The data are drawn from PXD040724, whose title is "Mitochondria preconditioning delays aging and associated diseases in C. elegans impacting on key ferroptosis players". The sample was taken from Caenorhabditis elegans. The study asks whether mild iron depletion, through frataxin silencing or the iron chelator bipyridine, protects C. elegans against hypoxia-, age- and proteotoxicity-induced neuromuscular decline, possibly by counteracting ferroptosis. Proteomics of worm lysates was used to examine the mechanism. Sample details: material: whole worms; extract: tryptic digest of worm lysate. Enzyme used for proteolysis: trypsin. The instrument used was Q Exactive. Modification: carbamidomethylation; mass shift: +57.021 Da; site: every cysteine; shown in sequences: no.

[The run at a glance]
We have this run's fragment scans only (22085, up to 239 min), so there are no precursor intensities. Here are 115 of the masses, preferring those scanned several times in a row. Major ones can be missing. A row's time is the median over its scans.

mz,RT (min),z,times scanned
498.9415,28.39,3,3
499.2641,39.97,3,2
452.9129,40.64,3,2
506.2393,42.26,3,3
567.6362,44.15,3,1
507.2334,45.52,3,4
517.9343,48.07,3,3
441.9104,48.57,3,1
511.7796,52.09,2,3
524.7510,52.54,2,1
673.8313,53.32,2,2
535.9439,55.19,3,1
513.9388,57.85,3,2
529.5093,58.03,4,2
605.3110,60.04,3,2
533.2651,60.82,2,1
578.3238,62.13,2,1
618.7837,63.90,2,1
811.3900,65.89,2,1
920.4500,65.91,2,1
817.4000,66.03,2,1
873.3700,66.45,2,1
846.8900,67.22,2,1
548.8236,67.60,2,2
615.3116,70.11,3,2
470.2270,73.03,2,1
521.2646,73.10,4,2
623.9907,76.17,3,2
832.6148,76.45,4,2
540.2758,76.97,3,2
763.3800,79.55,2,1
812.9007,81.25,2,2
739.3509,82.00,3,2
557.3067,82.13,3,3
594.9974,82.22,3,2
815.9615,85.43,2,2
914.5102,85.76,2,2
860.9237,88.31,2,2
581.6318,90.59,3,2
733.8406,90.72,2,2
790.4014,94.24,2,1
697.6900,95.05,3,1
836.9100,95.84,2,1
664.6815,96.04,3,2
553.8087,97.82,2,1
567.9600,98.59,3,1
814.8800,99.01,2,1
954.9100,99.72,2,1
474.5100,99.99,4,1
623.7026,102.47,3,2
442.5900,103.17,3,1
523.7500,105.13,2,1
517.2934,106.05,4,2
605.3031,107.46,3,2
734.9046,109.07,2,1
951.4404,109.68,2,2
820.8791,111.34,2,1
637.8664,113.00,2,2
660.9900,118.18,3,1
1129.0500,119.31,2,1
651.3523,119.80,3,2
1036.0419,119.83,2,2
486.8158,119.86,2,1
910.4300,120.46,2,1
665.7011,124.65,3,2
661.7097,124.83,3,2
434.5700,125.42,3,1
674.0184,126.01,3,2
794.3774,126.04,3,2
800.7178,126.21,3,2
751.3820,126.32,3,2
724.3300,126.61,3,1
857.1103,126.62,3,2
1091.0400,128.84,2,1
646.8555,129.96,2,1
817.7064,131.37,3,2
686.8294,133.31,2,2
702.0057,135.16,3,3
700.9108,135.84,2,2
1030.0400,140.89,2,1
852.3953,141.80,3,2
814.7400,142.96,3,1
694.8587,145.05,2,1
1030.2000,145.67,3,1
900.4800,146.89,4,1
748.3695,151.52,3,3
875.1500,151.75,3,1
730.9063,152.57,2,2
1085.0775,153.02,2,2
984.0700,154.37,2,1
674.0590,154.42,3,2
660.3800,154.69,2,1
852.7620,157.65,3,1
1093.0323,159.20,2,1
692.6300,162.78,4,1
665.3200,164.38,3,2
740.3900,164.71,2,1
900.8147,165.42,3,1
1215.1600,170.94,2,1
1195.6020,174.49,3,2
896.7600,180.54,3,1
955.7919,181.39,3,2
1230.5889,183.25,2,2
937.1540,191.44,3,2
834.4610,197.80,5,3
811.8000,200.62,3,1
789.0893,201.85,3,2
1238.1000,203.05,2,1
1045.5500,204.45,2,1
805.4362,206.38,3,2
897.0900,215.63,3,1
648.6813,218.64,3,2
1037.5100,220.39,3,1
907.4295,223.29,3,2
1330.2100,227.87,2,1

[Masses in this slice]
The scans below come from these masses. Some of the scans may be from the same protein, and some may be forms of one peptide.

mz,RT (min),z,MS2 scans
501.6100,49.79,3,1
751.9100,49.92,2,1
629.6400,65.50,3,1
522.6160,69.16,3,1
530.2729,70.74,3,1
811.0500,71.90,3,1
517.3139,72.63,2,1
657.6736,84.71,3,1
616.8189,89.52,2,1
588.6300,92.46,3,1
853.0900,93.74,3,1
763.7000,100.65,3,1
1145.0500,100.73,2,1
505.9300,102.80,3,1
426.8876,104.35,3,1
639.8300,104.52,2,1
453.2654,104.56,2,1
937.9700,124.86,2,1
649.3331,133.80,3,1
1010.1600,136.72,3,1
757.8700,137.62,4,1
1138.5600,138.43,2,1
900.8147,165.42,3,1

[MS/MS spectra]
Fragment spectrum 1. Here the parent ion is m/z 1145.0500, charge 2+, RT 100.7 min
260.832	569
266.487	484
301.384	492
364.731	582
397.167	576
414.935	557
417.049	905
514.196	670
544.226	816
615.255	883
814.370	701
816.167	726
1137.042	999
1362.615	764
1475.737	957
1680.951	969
Peak annotations: b5 (544.226), b6 (615.255), b8 (814.370), y13 (1475.737)
Rank 1: DAEDLAAQLDQETSGKLNNEK (about even)
From: Myosin-4 (unc-54, P02566), if the peptide is right

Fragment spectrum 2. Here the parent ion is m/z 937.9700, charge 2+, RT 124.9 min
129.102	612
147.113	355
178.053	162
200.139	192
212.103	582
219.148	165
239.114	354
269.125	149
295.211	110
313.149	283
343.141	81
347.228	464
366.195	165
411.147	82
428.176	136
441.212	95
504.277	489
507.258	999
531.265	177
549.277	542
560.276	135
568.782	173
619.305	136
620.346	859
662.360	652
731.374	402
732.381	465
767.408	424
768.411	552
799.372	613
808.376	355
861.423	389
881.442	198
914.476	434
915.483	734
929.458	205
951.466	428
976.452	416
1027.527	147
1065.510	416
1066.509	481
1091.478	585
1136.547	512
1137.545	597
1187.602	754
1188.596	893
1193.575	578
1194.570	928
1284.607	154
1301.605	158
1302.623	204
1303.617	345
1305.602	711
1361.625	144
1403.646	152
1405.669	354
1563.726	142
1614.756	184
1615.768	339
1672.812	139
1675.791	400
Peak annotations: b2 (200.139), b3-H2O (295.211), y4 (504.277), y5 (619.305), y7 (861.423), prec-NH3++ (929.458), y8 (976.452), y9 (1091.478), y11 (1305.602), y14 (1675.791)
Rank 1: AKLEQTLDDLEDSLER (highly likely)
From: Myosin-4 (unc-54, P02566)

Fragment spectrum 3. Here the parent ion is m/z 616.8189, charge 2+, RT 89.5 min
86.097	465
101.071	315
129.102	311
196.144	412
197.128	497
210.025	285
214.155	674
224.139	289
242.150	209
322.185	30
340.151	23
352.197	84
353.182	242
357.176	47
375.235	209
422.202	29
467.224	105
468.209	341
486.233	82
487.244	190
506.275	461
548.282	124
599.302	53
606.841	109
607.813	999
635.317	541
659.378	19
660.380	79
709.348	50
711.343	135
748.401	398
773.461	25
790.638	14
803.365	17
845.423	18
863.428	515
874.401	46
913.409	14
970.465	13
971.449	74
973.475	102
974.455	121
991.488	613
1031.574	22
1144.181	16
Peak annotations: immonium L/I (86.097), a1 (101.071), a2 (214.155), b2-H2O (224.139), b2 (242.150), b3-H2O (352.197), b3-NH3 (353.182), int. IQD (357.176), y3 (375.235), b4-H2O (467.224), b4-NH3 (468.209), y8-H2O++ (487.244), y4 (506.275), prec-H2O++ (607.813), y5 (635.317), b6-H2O (709.348), y6 (748.401), y7-H2O (845.423), y7 (863.428), y8-H2O (973.475), y8-NH3 (974.455), y8 (991.488)
Rank 1: QIQDLEMSLR (almost certain)
From: Myosin-4 (unc-54, P02566)

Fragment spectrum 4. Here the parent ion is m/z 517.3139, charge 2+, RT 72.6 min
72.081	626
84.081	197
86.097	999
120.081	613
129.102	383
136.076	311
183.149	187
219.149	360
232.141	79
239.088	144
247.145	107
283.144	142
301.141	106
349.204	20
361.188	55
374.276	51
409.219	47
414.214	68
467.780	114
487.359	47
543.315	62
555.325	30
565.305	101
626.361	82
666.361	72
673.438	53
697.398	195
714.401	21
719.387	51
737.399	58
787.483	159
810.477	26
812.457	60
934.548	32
Peak annotations: immonium V (72.081), immonium K-NH3 (84.081), immonium L/I (86.097), immonium F (120.081), y1-H2O (129.102), a2 (219.149), b2 (247.145), b3 (361.188), y3 (374.276), int. NWL (414.214), y7++ (467.780), y4 (487.359), y5 (673.438), y6 (787.483), y7 (934.548)
Rank 1: VFNWLVKK (almost certain)
From: Myosin-4 (unc-54, P02566)
Likely also present: TRPTVAALATGVAYR (3+), giving y3 (409.219), b5 (555.325), y5 (565.305), b6 (626.361), y6 (666.361), b7 (697.398), y7 (737.399)

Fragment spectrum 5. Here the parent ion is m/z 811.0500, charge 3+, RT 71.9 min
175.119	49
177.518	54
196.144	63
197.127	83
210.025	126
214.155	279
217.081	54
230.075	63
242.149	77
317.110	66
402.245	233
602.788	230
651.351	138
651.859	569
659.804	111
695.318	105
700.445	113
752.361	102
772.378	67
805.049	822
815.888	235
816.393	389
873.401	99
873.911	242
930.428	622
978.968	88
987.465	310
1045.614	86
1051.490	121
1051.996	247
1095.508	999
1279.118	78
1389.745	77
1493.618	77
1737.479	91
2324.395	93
Peak annotations: y1 (175.119), a2 (214.155), b2 (242.149), y3 (402.245), y10++ (602.788), y13++ (752.361), prec-H2O+++ (805.049), y14++ (816.393), y15++ (873.911), y17-NH3++ (978.968), y17++ (987.465), y18++ (1051.996), y19++ (1095.508)
Rank 1: QLSELNDQLADN[+0.9840]EDRTADVQR (more likely than not)
From: Myosin-4 (unc-54, P02566), if the peptide is right

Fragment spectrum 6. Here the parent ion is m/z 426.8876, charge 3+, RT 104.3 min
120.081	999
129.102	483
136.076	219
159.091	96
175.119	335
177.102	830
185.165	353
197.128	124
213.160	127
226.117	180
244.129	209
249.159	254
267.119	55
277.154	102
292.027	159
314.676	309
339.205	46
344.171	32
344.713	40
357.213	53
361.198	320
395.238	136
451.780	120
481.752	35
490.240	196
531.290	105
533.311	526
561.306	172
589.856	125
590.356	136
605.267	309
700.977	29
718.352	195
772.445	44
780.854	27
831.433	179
Peak annotations: immonium F (120.081), immonium W (159.091), y1 (175.119), a2 (177.102), int. DK (244.129), y2-NH3 (344.171), int. DKI (357.213), y2 (361.198), y3 (490.240), a5 (533.311), b5 (561.306), y4 (605.267), y5 (718.352), y6 (831.433)
Rank 1: GFDKIIDEWR (almost certain)
From: Myosin-4 (unc-54, P02566)

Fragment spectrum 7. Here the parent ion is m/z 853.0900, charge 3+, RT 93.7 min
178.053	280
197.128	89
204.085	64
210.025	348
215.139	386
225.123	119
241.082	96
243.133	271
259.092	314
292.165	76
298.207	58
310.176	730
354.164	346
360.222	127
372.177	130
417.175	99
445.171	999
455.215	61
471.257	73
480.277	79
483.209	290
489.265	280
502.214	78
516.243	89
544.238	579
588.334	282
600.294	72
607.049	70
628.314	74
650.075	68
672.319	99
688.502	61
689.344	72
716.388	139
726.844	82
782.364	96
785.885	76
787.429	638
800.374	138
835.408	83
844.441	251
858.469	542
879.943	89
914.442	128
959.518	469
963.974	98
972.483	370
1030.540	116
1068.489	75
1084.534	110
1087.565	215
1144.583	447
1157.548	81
Peak annotations: a2 (215.139), b2-H2O (225.123), int. EE-H2O (241.082), b2 (243.133), int. EE (259.092), b3-H2O (354.164), y3 (360.222), b3 (372.177), y4-H2O (471.257), b4-H2O (483.209), y4 (489.265), y5 (588.334), y13-NH3++ (628.314), y6 (716.388), b13-H2O++ (726.844), b7-H2O (782.364), y7 (787.429), b7 (800.374), y8 (858.469), y9 (959.518), y19-NH3++ (963.974), y19++ (972.483), y10 (1030.540), y21-H2O++ (1084.534), y11 (1087.565), y12 (1144.583)
Rank 1: ELEELGEKLDEQGGATAAQVEVNK (almost certain)
From: Myosin-4 (unc-54, P02566)

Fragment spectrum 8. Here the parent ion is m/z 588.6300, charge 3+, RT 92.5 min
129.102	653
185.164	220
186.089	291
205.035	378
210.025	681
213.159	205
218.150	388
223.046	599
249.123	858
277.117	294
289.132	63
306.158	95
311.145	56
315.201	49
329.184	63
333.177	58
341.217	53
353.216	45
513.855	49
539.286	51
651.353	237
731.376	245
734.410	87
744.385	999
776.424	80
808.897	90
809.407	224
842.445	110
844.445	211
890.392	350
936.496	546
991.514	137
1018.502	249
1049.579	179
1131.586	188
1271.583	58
Peak annotations: y1-H2O (129.102), y2 (218.150), a2 (249.123), b2 (277.117), y3 (333.177), y12++ (651.353), y14++ (744.385), y15++ (808.897), y8 (890.392), y9 (1018.502), y10 (1131.586)
Rank 1: FEGEGLLKADELEDAK (almost certain)
From: Myosin-4 (unc-54, P02566)

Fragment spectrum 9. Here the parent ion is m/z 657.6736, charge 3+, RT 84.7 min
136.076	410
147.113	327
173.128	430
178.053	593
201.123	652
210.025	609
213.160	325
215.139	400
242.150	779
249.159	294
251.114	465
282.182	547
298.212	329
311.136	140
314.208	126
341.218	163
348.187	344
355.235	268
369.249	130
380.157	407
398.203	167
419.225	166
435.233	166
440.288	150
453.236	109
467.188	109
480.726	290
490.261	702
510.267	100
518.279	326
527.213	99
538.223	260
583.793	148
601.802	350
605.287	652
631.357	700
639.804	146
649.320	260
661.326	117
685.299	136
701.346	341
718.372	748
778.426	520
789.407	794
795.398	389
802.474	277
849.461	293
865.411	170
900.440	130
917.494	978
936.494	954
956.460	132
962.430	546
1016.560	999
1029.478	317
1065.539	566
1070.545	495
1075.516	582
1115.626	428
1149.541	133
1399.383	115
Peak annotations: y1 (147.113), b3-NH3 (311.136), y3 (348.187), b7-NH3++ (398.203), y4 (419.225), y5 (490.261), b9-H2O++ (518.279), y6 (605.287), y7-NH3 (701.346), y7 (718.372), y8 (789.407), b7-NH3 (795.398), y9-H2O (900.440), y10-NH3 (1029.478)
Rank 1: QAQKINELQEALDAANSK (highly likely)
From: Myosin-4 (unc-54, P02566)

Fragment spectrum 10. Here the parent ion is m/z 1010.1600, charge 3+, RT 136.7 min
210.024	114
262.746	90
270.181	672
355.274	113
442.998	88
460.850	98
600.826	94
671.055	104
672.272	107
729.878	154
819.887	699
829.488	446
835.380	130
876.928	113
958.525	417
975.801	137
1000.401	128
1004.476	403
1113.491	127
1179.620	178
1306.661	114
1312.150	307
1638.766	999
Peak annotations: y10++ (600.826), b5 (672.272), y12++ (729.878), y7 (829.488), y8 (958.525), b8 (1000.401), prec-NH3+++ (1004.476), b9 (1113.491), y22++ (1312.150)
Rank 1: NYQHEAEQLQESLEEEIEGKNEILR (highly likely)
From: Myosin-4 (unc-54, P02566)

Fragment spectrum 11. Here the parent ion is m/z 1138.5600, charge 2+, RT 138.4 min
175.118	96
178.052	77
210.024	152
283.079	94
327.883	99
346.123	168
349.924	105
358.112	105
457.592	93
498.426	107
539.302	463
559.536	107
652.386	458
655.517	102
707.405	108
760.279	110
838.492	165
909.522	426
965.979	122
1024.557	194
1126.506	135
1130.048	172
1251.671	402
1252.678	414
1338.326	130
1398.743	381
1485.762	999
Peak annotations: y1 (175.118), b3 (346.123), y4 (539.302), y5 (652.386), y7 (838.492), y8 (909.522), y9 (1024.557), y11 (1251.671), y11 isotope (1252.678), y12 (1398.743), y13 (1485.762)
Rank 1: TEDMSNLSFLNDASVLHNLR (highly likely)
From: Myosin-4 (unc-54, P02566)

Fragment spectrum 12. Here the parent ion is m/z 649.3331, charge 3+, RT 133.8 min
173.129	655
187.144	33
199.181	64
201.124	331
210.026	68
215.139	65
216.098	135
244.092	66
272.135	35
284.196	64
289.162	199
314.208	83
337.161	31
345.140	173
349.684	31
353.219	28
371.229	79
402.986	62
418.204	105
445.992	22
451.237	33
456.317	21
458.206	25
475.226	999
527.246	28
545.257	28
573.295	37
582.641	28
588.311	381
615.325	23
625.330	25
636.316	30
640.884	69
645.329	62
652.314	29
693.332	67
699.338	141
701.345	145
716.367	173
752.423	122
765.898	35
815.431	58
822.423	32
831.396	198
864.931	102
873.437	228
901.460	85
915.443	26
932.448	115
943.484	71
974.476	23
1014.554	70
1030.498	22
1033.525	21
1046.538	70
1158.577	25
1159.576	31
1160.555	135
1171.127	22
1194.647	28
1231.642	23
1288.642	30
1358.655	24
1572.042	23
Peak annotations: a2 (173.129), int. LT-CO (187.144), b2 (201.124), int. LT (215.139), int. SQ (216.098), int. DQ (244.092), y3-NH3 (272.135), y3 (289.162), int. SQE (345.140), y7-H2O++ (349.684), int. EIK-H2O (353.219), int. EIK (371.229), y4 (418.204), b8++ (451.237), y5-NH3 (458.206), y5 (475.226), b5-H2O (527.246), b5 (545.257), y6 (588.311), y12-NH3++ (636.316), y7-NH3 (699.338), y7 (716.367), y14++ (765.898), y8 (831.396), y16-NH3++ (864.931), y16++ (873.437), b8 (901.460), y9 (932.448), b9 (1014.554), y11 (1160.555), y12 (1288.642)
Rank 1: SLSQEIKDLTDQLGEGGR (almost certain)
From: Myosin-4 (unc-54, P02566)

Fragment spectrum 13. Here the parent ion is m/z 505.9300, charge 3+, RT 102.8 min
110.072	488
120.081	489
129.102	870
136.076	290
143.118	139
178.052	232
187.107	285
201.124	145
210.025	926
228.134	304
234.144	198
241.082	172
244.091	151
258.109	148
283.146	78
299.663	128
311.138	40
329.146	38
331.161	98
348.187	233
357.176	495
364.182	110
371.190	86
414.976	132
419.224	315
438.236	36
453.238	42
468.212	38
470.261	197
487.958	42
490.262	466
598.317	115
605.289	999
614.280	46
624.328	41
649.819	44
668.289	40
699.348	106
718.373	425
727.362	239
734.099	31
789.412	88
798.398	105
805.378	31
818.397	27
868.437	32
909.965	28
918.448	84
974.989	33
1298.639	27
Against scan 9, the neutral mass is about 455.23 Da lighter. The peaks in common include scan 9's y3, y4, y5, y6, y7 and y8.
Peak annotations: y1-H2O (129.102), b2 (228.134), y2 (234.144), int. NE (244.091), int. QE (258.109), int. QEA (329.146), y3-NH3 (331.161), y3 (348.187), b3 (357.176), int. ELQ (371.190), y4 (419.224), b4-NH3 (453.238), b4 (470.261), y5 (490.262), b5 (598.317), y6 (605.289), y7 (718.373), b6 (727.362), y8 (789.412), b7 (798.398), y9 (918.448)
Rank 1: INELQEALDAANSK (highly likely)
From: Myosin-4 (unc-54, P02566)

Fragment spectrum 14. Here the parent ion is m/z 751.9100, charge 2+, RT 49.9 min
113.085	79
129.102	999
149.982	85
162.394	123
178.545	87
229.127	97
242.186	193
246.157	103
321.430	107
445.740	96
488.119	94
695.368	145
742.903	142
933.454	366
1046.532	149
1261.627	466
Peak annotations: y2-NH3 (229.127), b2 (242.186), y2 (246.157), y12++ (695.368), prec-H2O++ (742.903), y8 (933.454), y9 (1046.532), y11 (1261.627)
Rank 1: LKSQLTSQLEEAR (highly likely)
From: Myosin-4 (unc-54, P02566)

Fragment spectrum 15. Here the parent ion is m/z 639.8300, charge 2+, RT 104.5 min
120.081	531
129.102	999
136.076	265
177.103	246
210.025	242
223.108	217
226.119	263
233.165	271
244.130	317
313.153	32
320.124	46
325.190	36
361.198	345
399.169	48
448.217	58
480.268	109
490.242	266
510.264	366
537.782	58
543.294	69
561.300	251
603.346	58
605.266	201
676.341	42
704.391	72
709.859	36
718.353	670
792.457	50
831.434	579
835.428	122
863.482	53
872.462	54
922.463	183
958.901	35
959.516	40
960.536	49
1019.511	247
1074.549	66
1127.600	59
Same neutral mass as scan 6, at another charge and at about the same time. Shared peaks include scan 6's b5, y2, y3, y4, y5 and y6.
Peak annotations: immonium F (120.081), a2 (177.103), int. DK (244.130), b3 (320.124), y2 (361.198), b4 (448.217), y7++ (480.268), y3 (490.242), y8++ (537.782), b5-H2O (543.294), b5 (561.300), y4 (605.266), y5 (718.353), y6 (831.434), y7 (959.516), y8 (1074.549)
Rank 1: GFDKIIDEWR (almost certain)
From: Myosin-4 (unc-54, P02566)

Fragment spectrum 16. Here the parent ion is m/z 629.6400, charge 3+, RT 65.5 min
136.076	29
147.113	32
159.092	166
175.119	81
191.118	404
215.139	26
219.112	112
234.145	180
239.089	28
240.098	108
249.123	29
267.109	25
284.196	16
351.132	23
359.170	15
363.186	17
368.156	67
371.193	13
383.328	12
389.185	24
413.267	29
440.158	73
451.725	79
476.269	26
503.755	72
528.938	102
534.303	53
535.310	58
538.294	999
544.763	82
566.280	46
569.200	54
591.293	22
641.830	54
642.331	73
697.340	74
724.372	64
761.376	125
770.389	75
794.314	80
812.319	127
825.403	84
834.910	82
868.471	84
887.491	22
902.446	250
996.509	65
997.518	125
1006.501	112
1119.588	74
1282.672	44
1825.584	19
Peak annotations: immonium Y (136.076), immonium W (159.092), y1 (175.119), b3 (440.158), y12+++ (528.938), y8++ (538.294), b4 (569.200), int. WQYL (591.293), y11++ (724.372), b6-H2O (794.314), b6 (812.319)
Rank 1: [+42.0106]-MEHEKDPGWQYLRR (highly likely)
From: Myosin-4 (unc-54, P02566)

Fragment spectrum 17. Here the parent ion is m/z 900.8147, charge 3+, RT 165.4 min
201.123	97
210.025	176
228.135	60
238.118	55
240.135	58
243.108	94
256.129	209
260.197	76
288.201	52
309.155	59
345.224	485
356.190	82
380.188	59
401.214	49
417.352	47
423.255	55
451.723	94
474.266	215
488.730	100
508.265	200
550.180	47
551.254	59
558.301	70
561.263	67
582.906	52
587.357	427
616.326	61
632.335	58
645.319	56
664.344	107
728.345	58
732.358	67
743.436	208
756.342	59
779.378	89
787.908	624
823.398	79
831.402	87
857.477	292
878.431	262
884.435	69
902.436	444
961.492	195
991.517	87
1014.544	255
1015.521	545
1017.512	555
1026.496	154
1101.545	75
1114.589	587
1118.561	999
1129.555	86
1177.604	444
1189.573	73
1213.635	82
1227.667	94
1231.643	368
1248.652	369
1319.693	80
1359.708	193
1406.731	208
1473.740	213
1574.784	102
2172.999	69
Peak annotations: int. LN (228.135), b2-NH3 (240.135), int. NQ (243.108), y2 (288.201), y3 (345.224), int. LNQ (356.190), b4 (401.214), b9++ (451.723), y4 (474.266), b10++ (508.265), y11++ (616.326), y7 (743.436), b8 (831.402), y8 (857.477), b9-H2O (884.435), b9 (902.436), b10 (1015.521), y9 (1017.512), y10-NH3 (1101.545), b11 (1114.589), y10 (1118.561), y11-H2O (1213.635), b12 (1227.667), y11 (1231.643), y12 (1359.708), y13 (1473.740)
Rank 1: KQSGMIDAALVLNQLTCNGVLEGIR (almost certain)
From: Myosin-4 (unc-54, P02566) (or a close relative)

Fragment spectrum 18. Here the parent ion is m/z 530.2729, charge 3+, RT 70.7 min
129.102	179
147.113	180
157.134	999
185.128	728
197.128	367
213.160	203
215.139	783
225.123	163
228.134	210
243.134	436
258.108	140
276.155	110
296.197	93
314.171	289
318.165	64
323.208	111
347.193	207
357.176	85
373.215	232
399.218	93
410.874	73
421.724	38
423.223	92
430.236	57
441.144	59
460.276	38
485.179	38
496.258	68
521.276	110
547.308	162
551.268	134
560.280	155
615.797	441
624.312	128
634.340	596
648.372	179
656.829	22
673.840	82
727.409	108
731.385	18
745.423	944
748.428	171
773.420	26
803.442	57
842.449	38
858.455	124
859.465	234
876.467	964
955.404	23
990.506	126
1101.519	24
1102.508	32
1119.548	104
Peak annotations: y1-H2O (129.102), y1 (147.113), int. LV (213.160), a2 (215.139), b2-H2O (225.123), int. VQ (228.134), b2 (243.134), int. QE (258.108), y2 (276.155), int. PPK (323.208), int. VQE (357.176), y6++ (373.215), y7-NH3++ (421.724), y3 (423.223), y7++ (430.236), y9-H2O++ (551.268), y9++ (560.280), y10-NH3++ (615.797), y10++ (624.312), y5 (648.372), y11++ (673.840), y6-H2O (727.409), y6 (745.423), y7 (859.465), y8 (990.506), y9 (1119.548)
Rank 1: ELVQEMNPPKFEK (almost certain)
From: Myosin-4 (unc-54, P02566)

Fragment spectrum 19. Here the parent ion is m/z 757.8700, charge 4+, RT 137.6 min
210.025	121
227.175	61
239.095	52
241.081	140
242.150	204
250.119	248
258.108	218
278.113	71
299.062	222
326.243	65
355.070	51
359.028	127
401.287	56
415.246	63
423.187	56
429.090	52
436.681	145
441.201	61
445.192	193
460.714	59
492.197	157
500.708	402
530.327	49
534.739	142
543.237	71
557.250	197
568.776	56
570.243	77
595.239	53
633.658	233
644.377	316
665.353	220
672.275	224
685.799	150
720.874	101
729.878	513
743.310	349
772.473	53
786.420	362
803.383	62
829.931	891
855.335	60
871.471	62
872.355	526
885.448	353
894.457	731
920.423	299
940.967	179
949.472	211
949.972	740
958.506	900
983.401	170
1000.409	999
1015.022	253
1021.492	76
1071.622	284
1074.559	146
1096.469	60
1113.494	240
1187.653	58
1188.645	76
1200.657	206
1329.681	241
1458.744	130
Same neutral mass as scan 10, at another charge. The peaks in common include scan 10's b5, b8, b9 and y12++.
Peak annotations: int. IL (227.175), int. QL (242.150), a2 (250.119), int. EQ (258.108), b2 (278.113), y3 (401.287), y7++ (415.246), b7++ (436.681), b8-NH3++ (492.197), b8++ (500.708), y4 (530.327), b4 (543.237), b9++ (557.250), y5 (644.377), y11++ (665.353), b5 (672.275), b11++ (685.799), y12-H2O++ (720.874), y12++ (729.878), b6 (743.310), y6 (772.473), y13++ (786.420), y14++ (829.931), b7-NH3 (855.335), b7 (872.355), y15-H2O++ (885.448), y15++ (894.457), y16-H2O++ (949.472), y16-NH3++ (949.972), b8-NH3 (983.401), b8 (1000.409), y17++ (1015.022), y9 (1071.622), b9-NH3 (1096.469), b9 (1113.494), y10 (1200.657), y11 (1329.681), y12 (1458.744)
Rank 1: NYQHEAEQLQESLEEEIEGKNEILR (almost certain)
From: Myosin-4 (unc-54, P02566)

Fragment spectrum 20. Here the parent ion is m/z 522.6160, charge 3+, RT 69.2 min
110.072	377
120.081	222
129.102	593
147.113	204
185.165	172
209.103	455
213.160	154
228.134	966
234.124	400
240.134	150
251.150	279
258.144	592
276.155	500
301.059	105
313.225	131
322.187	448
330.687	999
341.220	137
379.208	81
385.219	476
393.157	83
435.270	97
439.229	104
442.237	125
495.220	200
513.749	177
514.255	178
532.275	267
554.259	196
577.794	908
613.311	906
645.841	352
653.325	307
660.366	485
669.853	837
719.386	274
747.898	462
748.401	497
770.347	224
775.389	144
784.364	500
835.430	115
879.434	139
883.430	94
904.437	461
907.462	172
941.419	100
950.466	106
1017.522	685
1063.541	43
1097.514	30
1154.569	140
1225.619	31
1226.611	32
Peak annotations: immonium H (110.072), y1-H2O (129.102), y1 (147.113), int. VL-CO (185.165), int. AH (209.103), int. VL (213.160), b3 (228.134), int. HL (251.150), y2-H2O (258.144), y2 (276.155), a4 (313.225), int. LAH (322.187), y5++ (330.687), b4 (341.220), int. DIR (385.219), int. LAHL (435.270), int. HLED (495.220), y9++ (577.794), y10++ (613.311), b12++ (645.841), y5 (660.366), y11++ (669.853), y12++ (719.386), y13++ (747.898), y13++ isotope (748.401), y6 (775.389), y7 (904.437), y8 (1017.522), y9 (1154.569), y10 (1225.619)
Rank 1: AGVLAHLEDIRDEK (almost certain)
From: Myosin-4 (unc-54, P02566)

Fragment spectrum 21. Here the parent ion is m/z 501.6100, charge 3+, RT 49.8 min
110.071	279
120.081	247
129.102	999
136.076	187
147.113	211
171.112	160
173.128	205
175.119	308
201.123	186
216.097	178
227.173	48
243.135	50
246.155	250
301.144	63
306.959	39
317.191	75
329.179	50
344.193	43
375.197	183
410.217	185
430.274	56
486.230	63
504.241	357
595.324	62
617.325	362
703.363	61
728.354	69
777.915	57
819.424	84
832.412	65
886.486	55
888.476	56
Peak annotations: y1 (175.119), y2 (246.155), int. SQL (329.179), int. KSQ (344.193), y3 (375.197), y4-H2O (486.230), y4 (504.241), y5 (617.325), y6-NH3 (728.354), y7 (832.412), b8 (886.486)
Rank 1: LKSQLTSQLEEAR (almost certain)
From: Myosin-4 (unc-54, P02566)

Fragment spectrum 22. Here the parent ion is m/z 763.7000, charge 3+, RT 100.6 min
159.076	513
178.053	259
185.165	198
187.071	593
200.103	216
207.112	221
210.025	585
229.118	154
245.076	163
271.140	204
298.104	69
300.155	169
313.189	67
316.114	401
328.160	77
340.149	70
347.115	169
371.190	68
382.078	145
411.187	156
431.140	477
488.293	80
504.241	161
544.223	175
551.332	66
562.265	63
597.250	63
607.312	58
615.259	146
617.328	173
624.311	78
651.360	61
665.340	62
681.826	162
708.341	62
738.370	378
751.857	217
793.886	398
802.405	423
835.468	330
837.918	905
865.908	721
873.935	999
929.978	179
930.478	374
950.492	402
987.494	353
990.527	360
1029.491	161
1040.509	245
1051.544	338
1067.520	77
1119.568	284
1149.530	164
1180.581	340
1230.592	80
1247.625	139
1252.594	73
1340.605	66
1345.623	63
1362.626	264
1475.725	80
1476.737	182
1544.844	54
Peak annotations: a2 (159.076), b2 (187.071), int. AQ (200.103), int. DL (229.118), int. ED (245.076), int. AAQ (271.140), b3-H2O (298.104), y5-H2O++ (300.155), int. AQL (313.189), b3 (316.114), int. DLAA (371.190), b4 (431.140), y4 (504.241), b5 (544.223), b6-H2O (597.250), b6 (615.259), y5 (617.328), y11++ (624.311), y12++ (681.826), y13++ (738.370), y14-NH3++ (793.886), y14++ (802.405), y15++ (837.918), y17++ (929.978), y17++ isotope (930.478), y18++ (987.494), y9 (990.527), y10 (1119.568), y11-NH3 (1230.592), y11 (1247.625), y12-NH3 (1345.623), y12 (1362.626), y13 (1475.725)
Rank 1: DAEDLAAQLDQETSGKLNNEK (almost certain)
From: Myosin-4 (unc-54, P02566)

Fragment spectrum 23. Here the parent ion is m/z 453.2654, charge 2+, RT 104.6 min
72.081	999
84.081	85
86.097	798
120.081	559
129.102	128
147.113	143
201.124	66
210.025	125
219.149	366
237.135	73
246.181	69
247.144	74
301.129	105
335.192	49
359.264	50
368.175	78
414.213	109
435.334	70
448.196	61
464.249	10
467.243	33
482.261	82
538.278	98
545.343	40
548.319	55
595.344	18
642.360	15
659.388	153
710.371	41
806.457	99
Compared with scan 4, the neutral mass is about 128.10 Da lighter. Shared peaks include that scan's b2. Shifted by that mass: scan 4's y3 to 246.181 (y2 here), y4 to 359.264 (y3 here), y5 to 545.343 (y4 here), y6 to 659.388 (y5 here), y7 to 806.457 (y6 here).
Peak annotations: immonium V (72.081), immonium K-NH3 (84.081), immonium L/I (86.097), immonium F (120.081), y1-H2O (129.102), y1 (147.113), a2 (219.149), y2 (246.181), b2 (247.144), int. NW (301.129), y3 (359.264), int. NWL (414.213), int. FNW (448.196), y4 (545.343), y5-NH3 (642.360), y5 (659.388), y6 (806.457)
Rank 1: VFNWLVK (almost certain)
From: Myosin-4 (unc-54, P02566)
Likely also present: VHMVAIDIFTSK (3+), giving b2 (237.135), y3 (335.192), b3 (368.175), b4 (467.243), y4 (482.261), b5 (538.278), y5 (595.344), y6 (710.371)

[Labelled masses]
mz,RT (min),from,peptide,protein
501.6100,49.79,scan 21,LKSQLTSQLEEAR,unc-54
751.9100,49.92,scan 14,LKSQLTSQLEEAR,unc-54
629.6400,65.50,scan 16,[+42.0106]-MEHEKDPGWQYLRR,unc-54
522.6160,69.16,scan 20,AGVLAHLEDIRDEK,unc-54
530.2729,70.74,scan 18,ELVQEMNPPKFEK,unc-54
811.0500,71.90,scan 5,QLSELNDQLADN[+0.9840]EDRTADVQR (uncertain),"unc-54, if the peptide is right"
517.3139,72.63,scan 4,VFNWLVKK,unc-54
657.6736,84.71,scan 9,QAQKINELQEALDAANSK,unc-54
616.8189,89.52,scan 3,QIQDLEMSLR,unc-54
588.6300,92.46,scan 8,FEGEGLLKADELEDAK,unc-54
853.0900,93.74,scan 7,ELEELGEKLDEQGGATAAQVEVNK,unc-54
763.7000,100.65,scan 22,DAEDLAAQLDQETSGKLNNEK,unc-54
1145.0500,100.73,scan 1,DAEDLAAQLDQETSGKLNNEK (uncertain),"unc-54, if the peptide is right"
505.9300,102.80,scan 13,INELQEALDAANSK,unc-54
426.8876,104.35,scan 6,GFDKIIDEWR,unc-54
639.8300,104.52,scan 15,GFDKIIDEWR,unc-54
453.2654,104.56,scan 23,VFNWLVK,unc-54
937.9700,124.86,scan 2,AKLEQTLDDLEDSLER,unc-54
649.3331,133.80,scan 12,SLSQEIKDLTDQLGEGGR,unc-54
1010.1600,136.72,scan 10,NYQHEAEQLQESLEEEIEGKNEILR,unc-54
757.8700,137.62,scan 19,NYQHEAEQLQESLEEEIEGKNEILR,unc-54
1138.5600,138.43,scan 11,TEDMSNLSFLNDASVLHNLR,unc-54
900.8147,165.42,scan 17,KQSGMIDAALVLNQLTCNGVLEGIR,unc-54 (or a close relative)

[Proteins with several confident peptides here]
- Scans 2, 3, 4, 6, 7, 8, 9, 10, 11, 12, 13, 14, 15, 16, 17, 18, 19, 20, 21, 22 and 23: 18 peptides of Myosin-4 (unc-54, P02566). These scans cover residues 1-14, 70-102, 433-440, 686-710, 776-789, 962-971, 1034-1049, 1151-1174, 1236-1256, 1313-1325, 1344-1368, 1384-1399, 1402-1419, 1457-1466 and 1513-1530 of its 1963 residues. 1 of the peptides could also come from a close relative. Scans 1 and 5 may belong here too.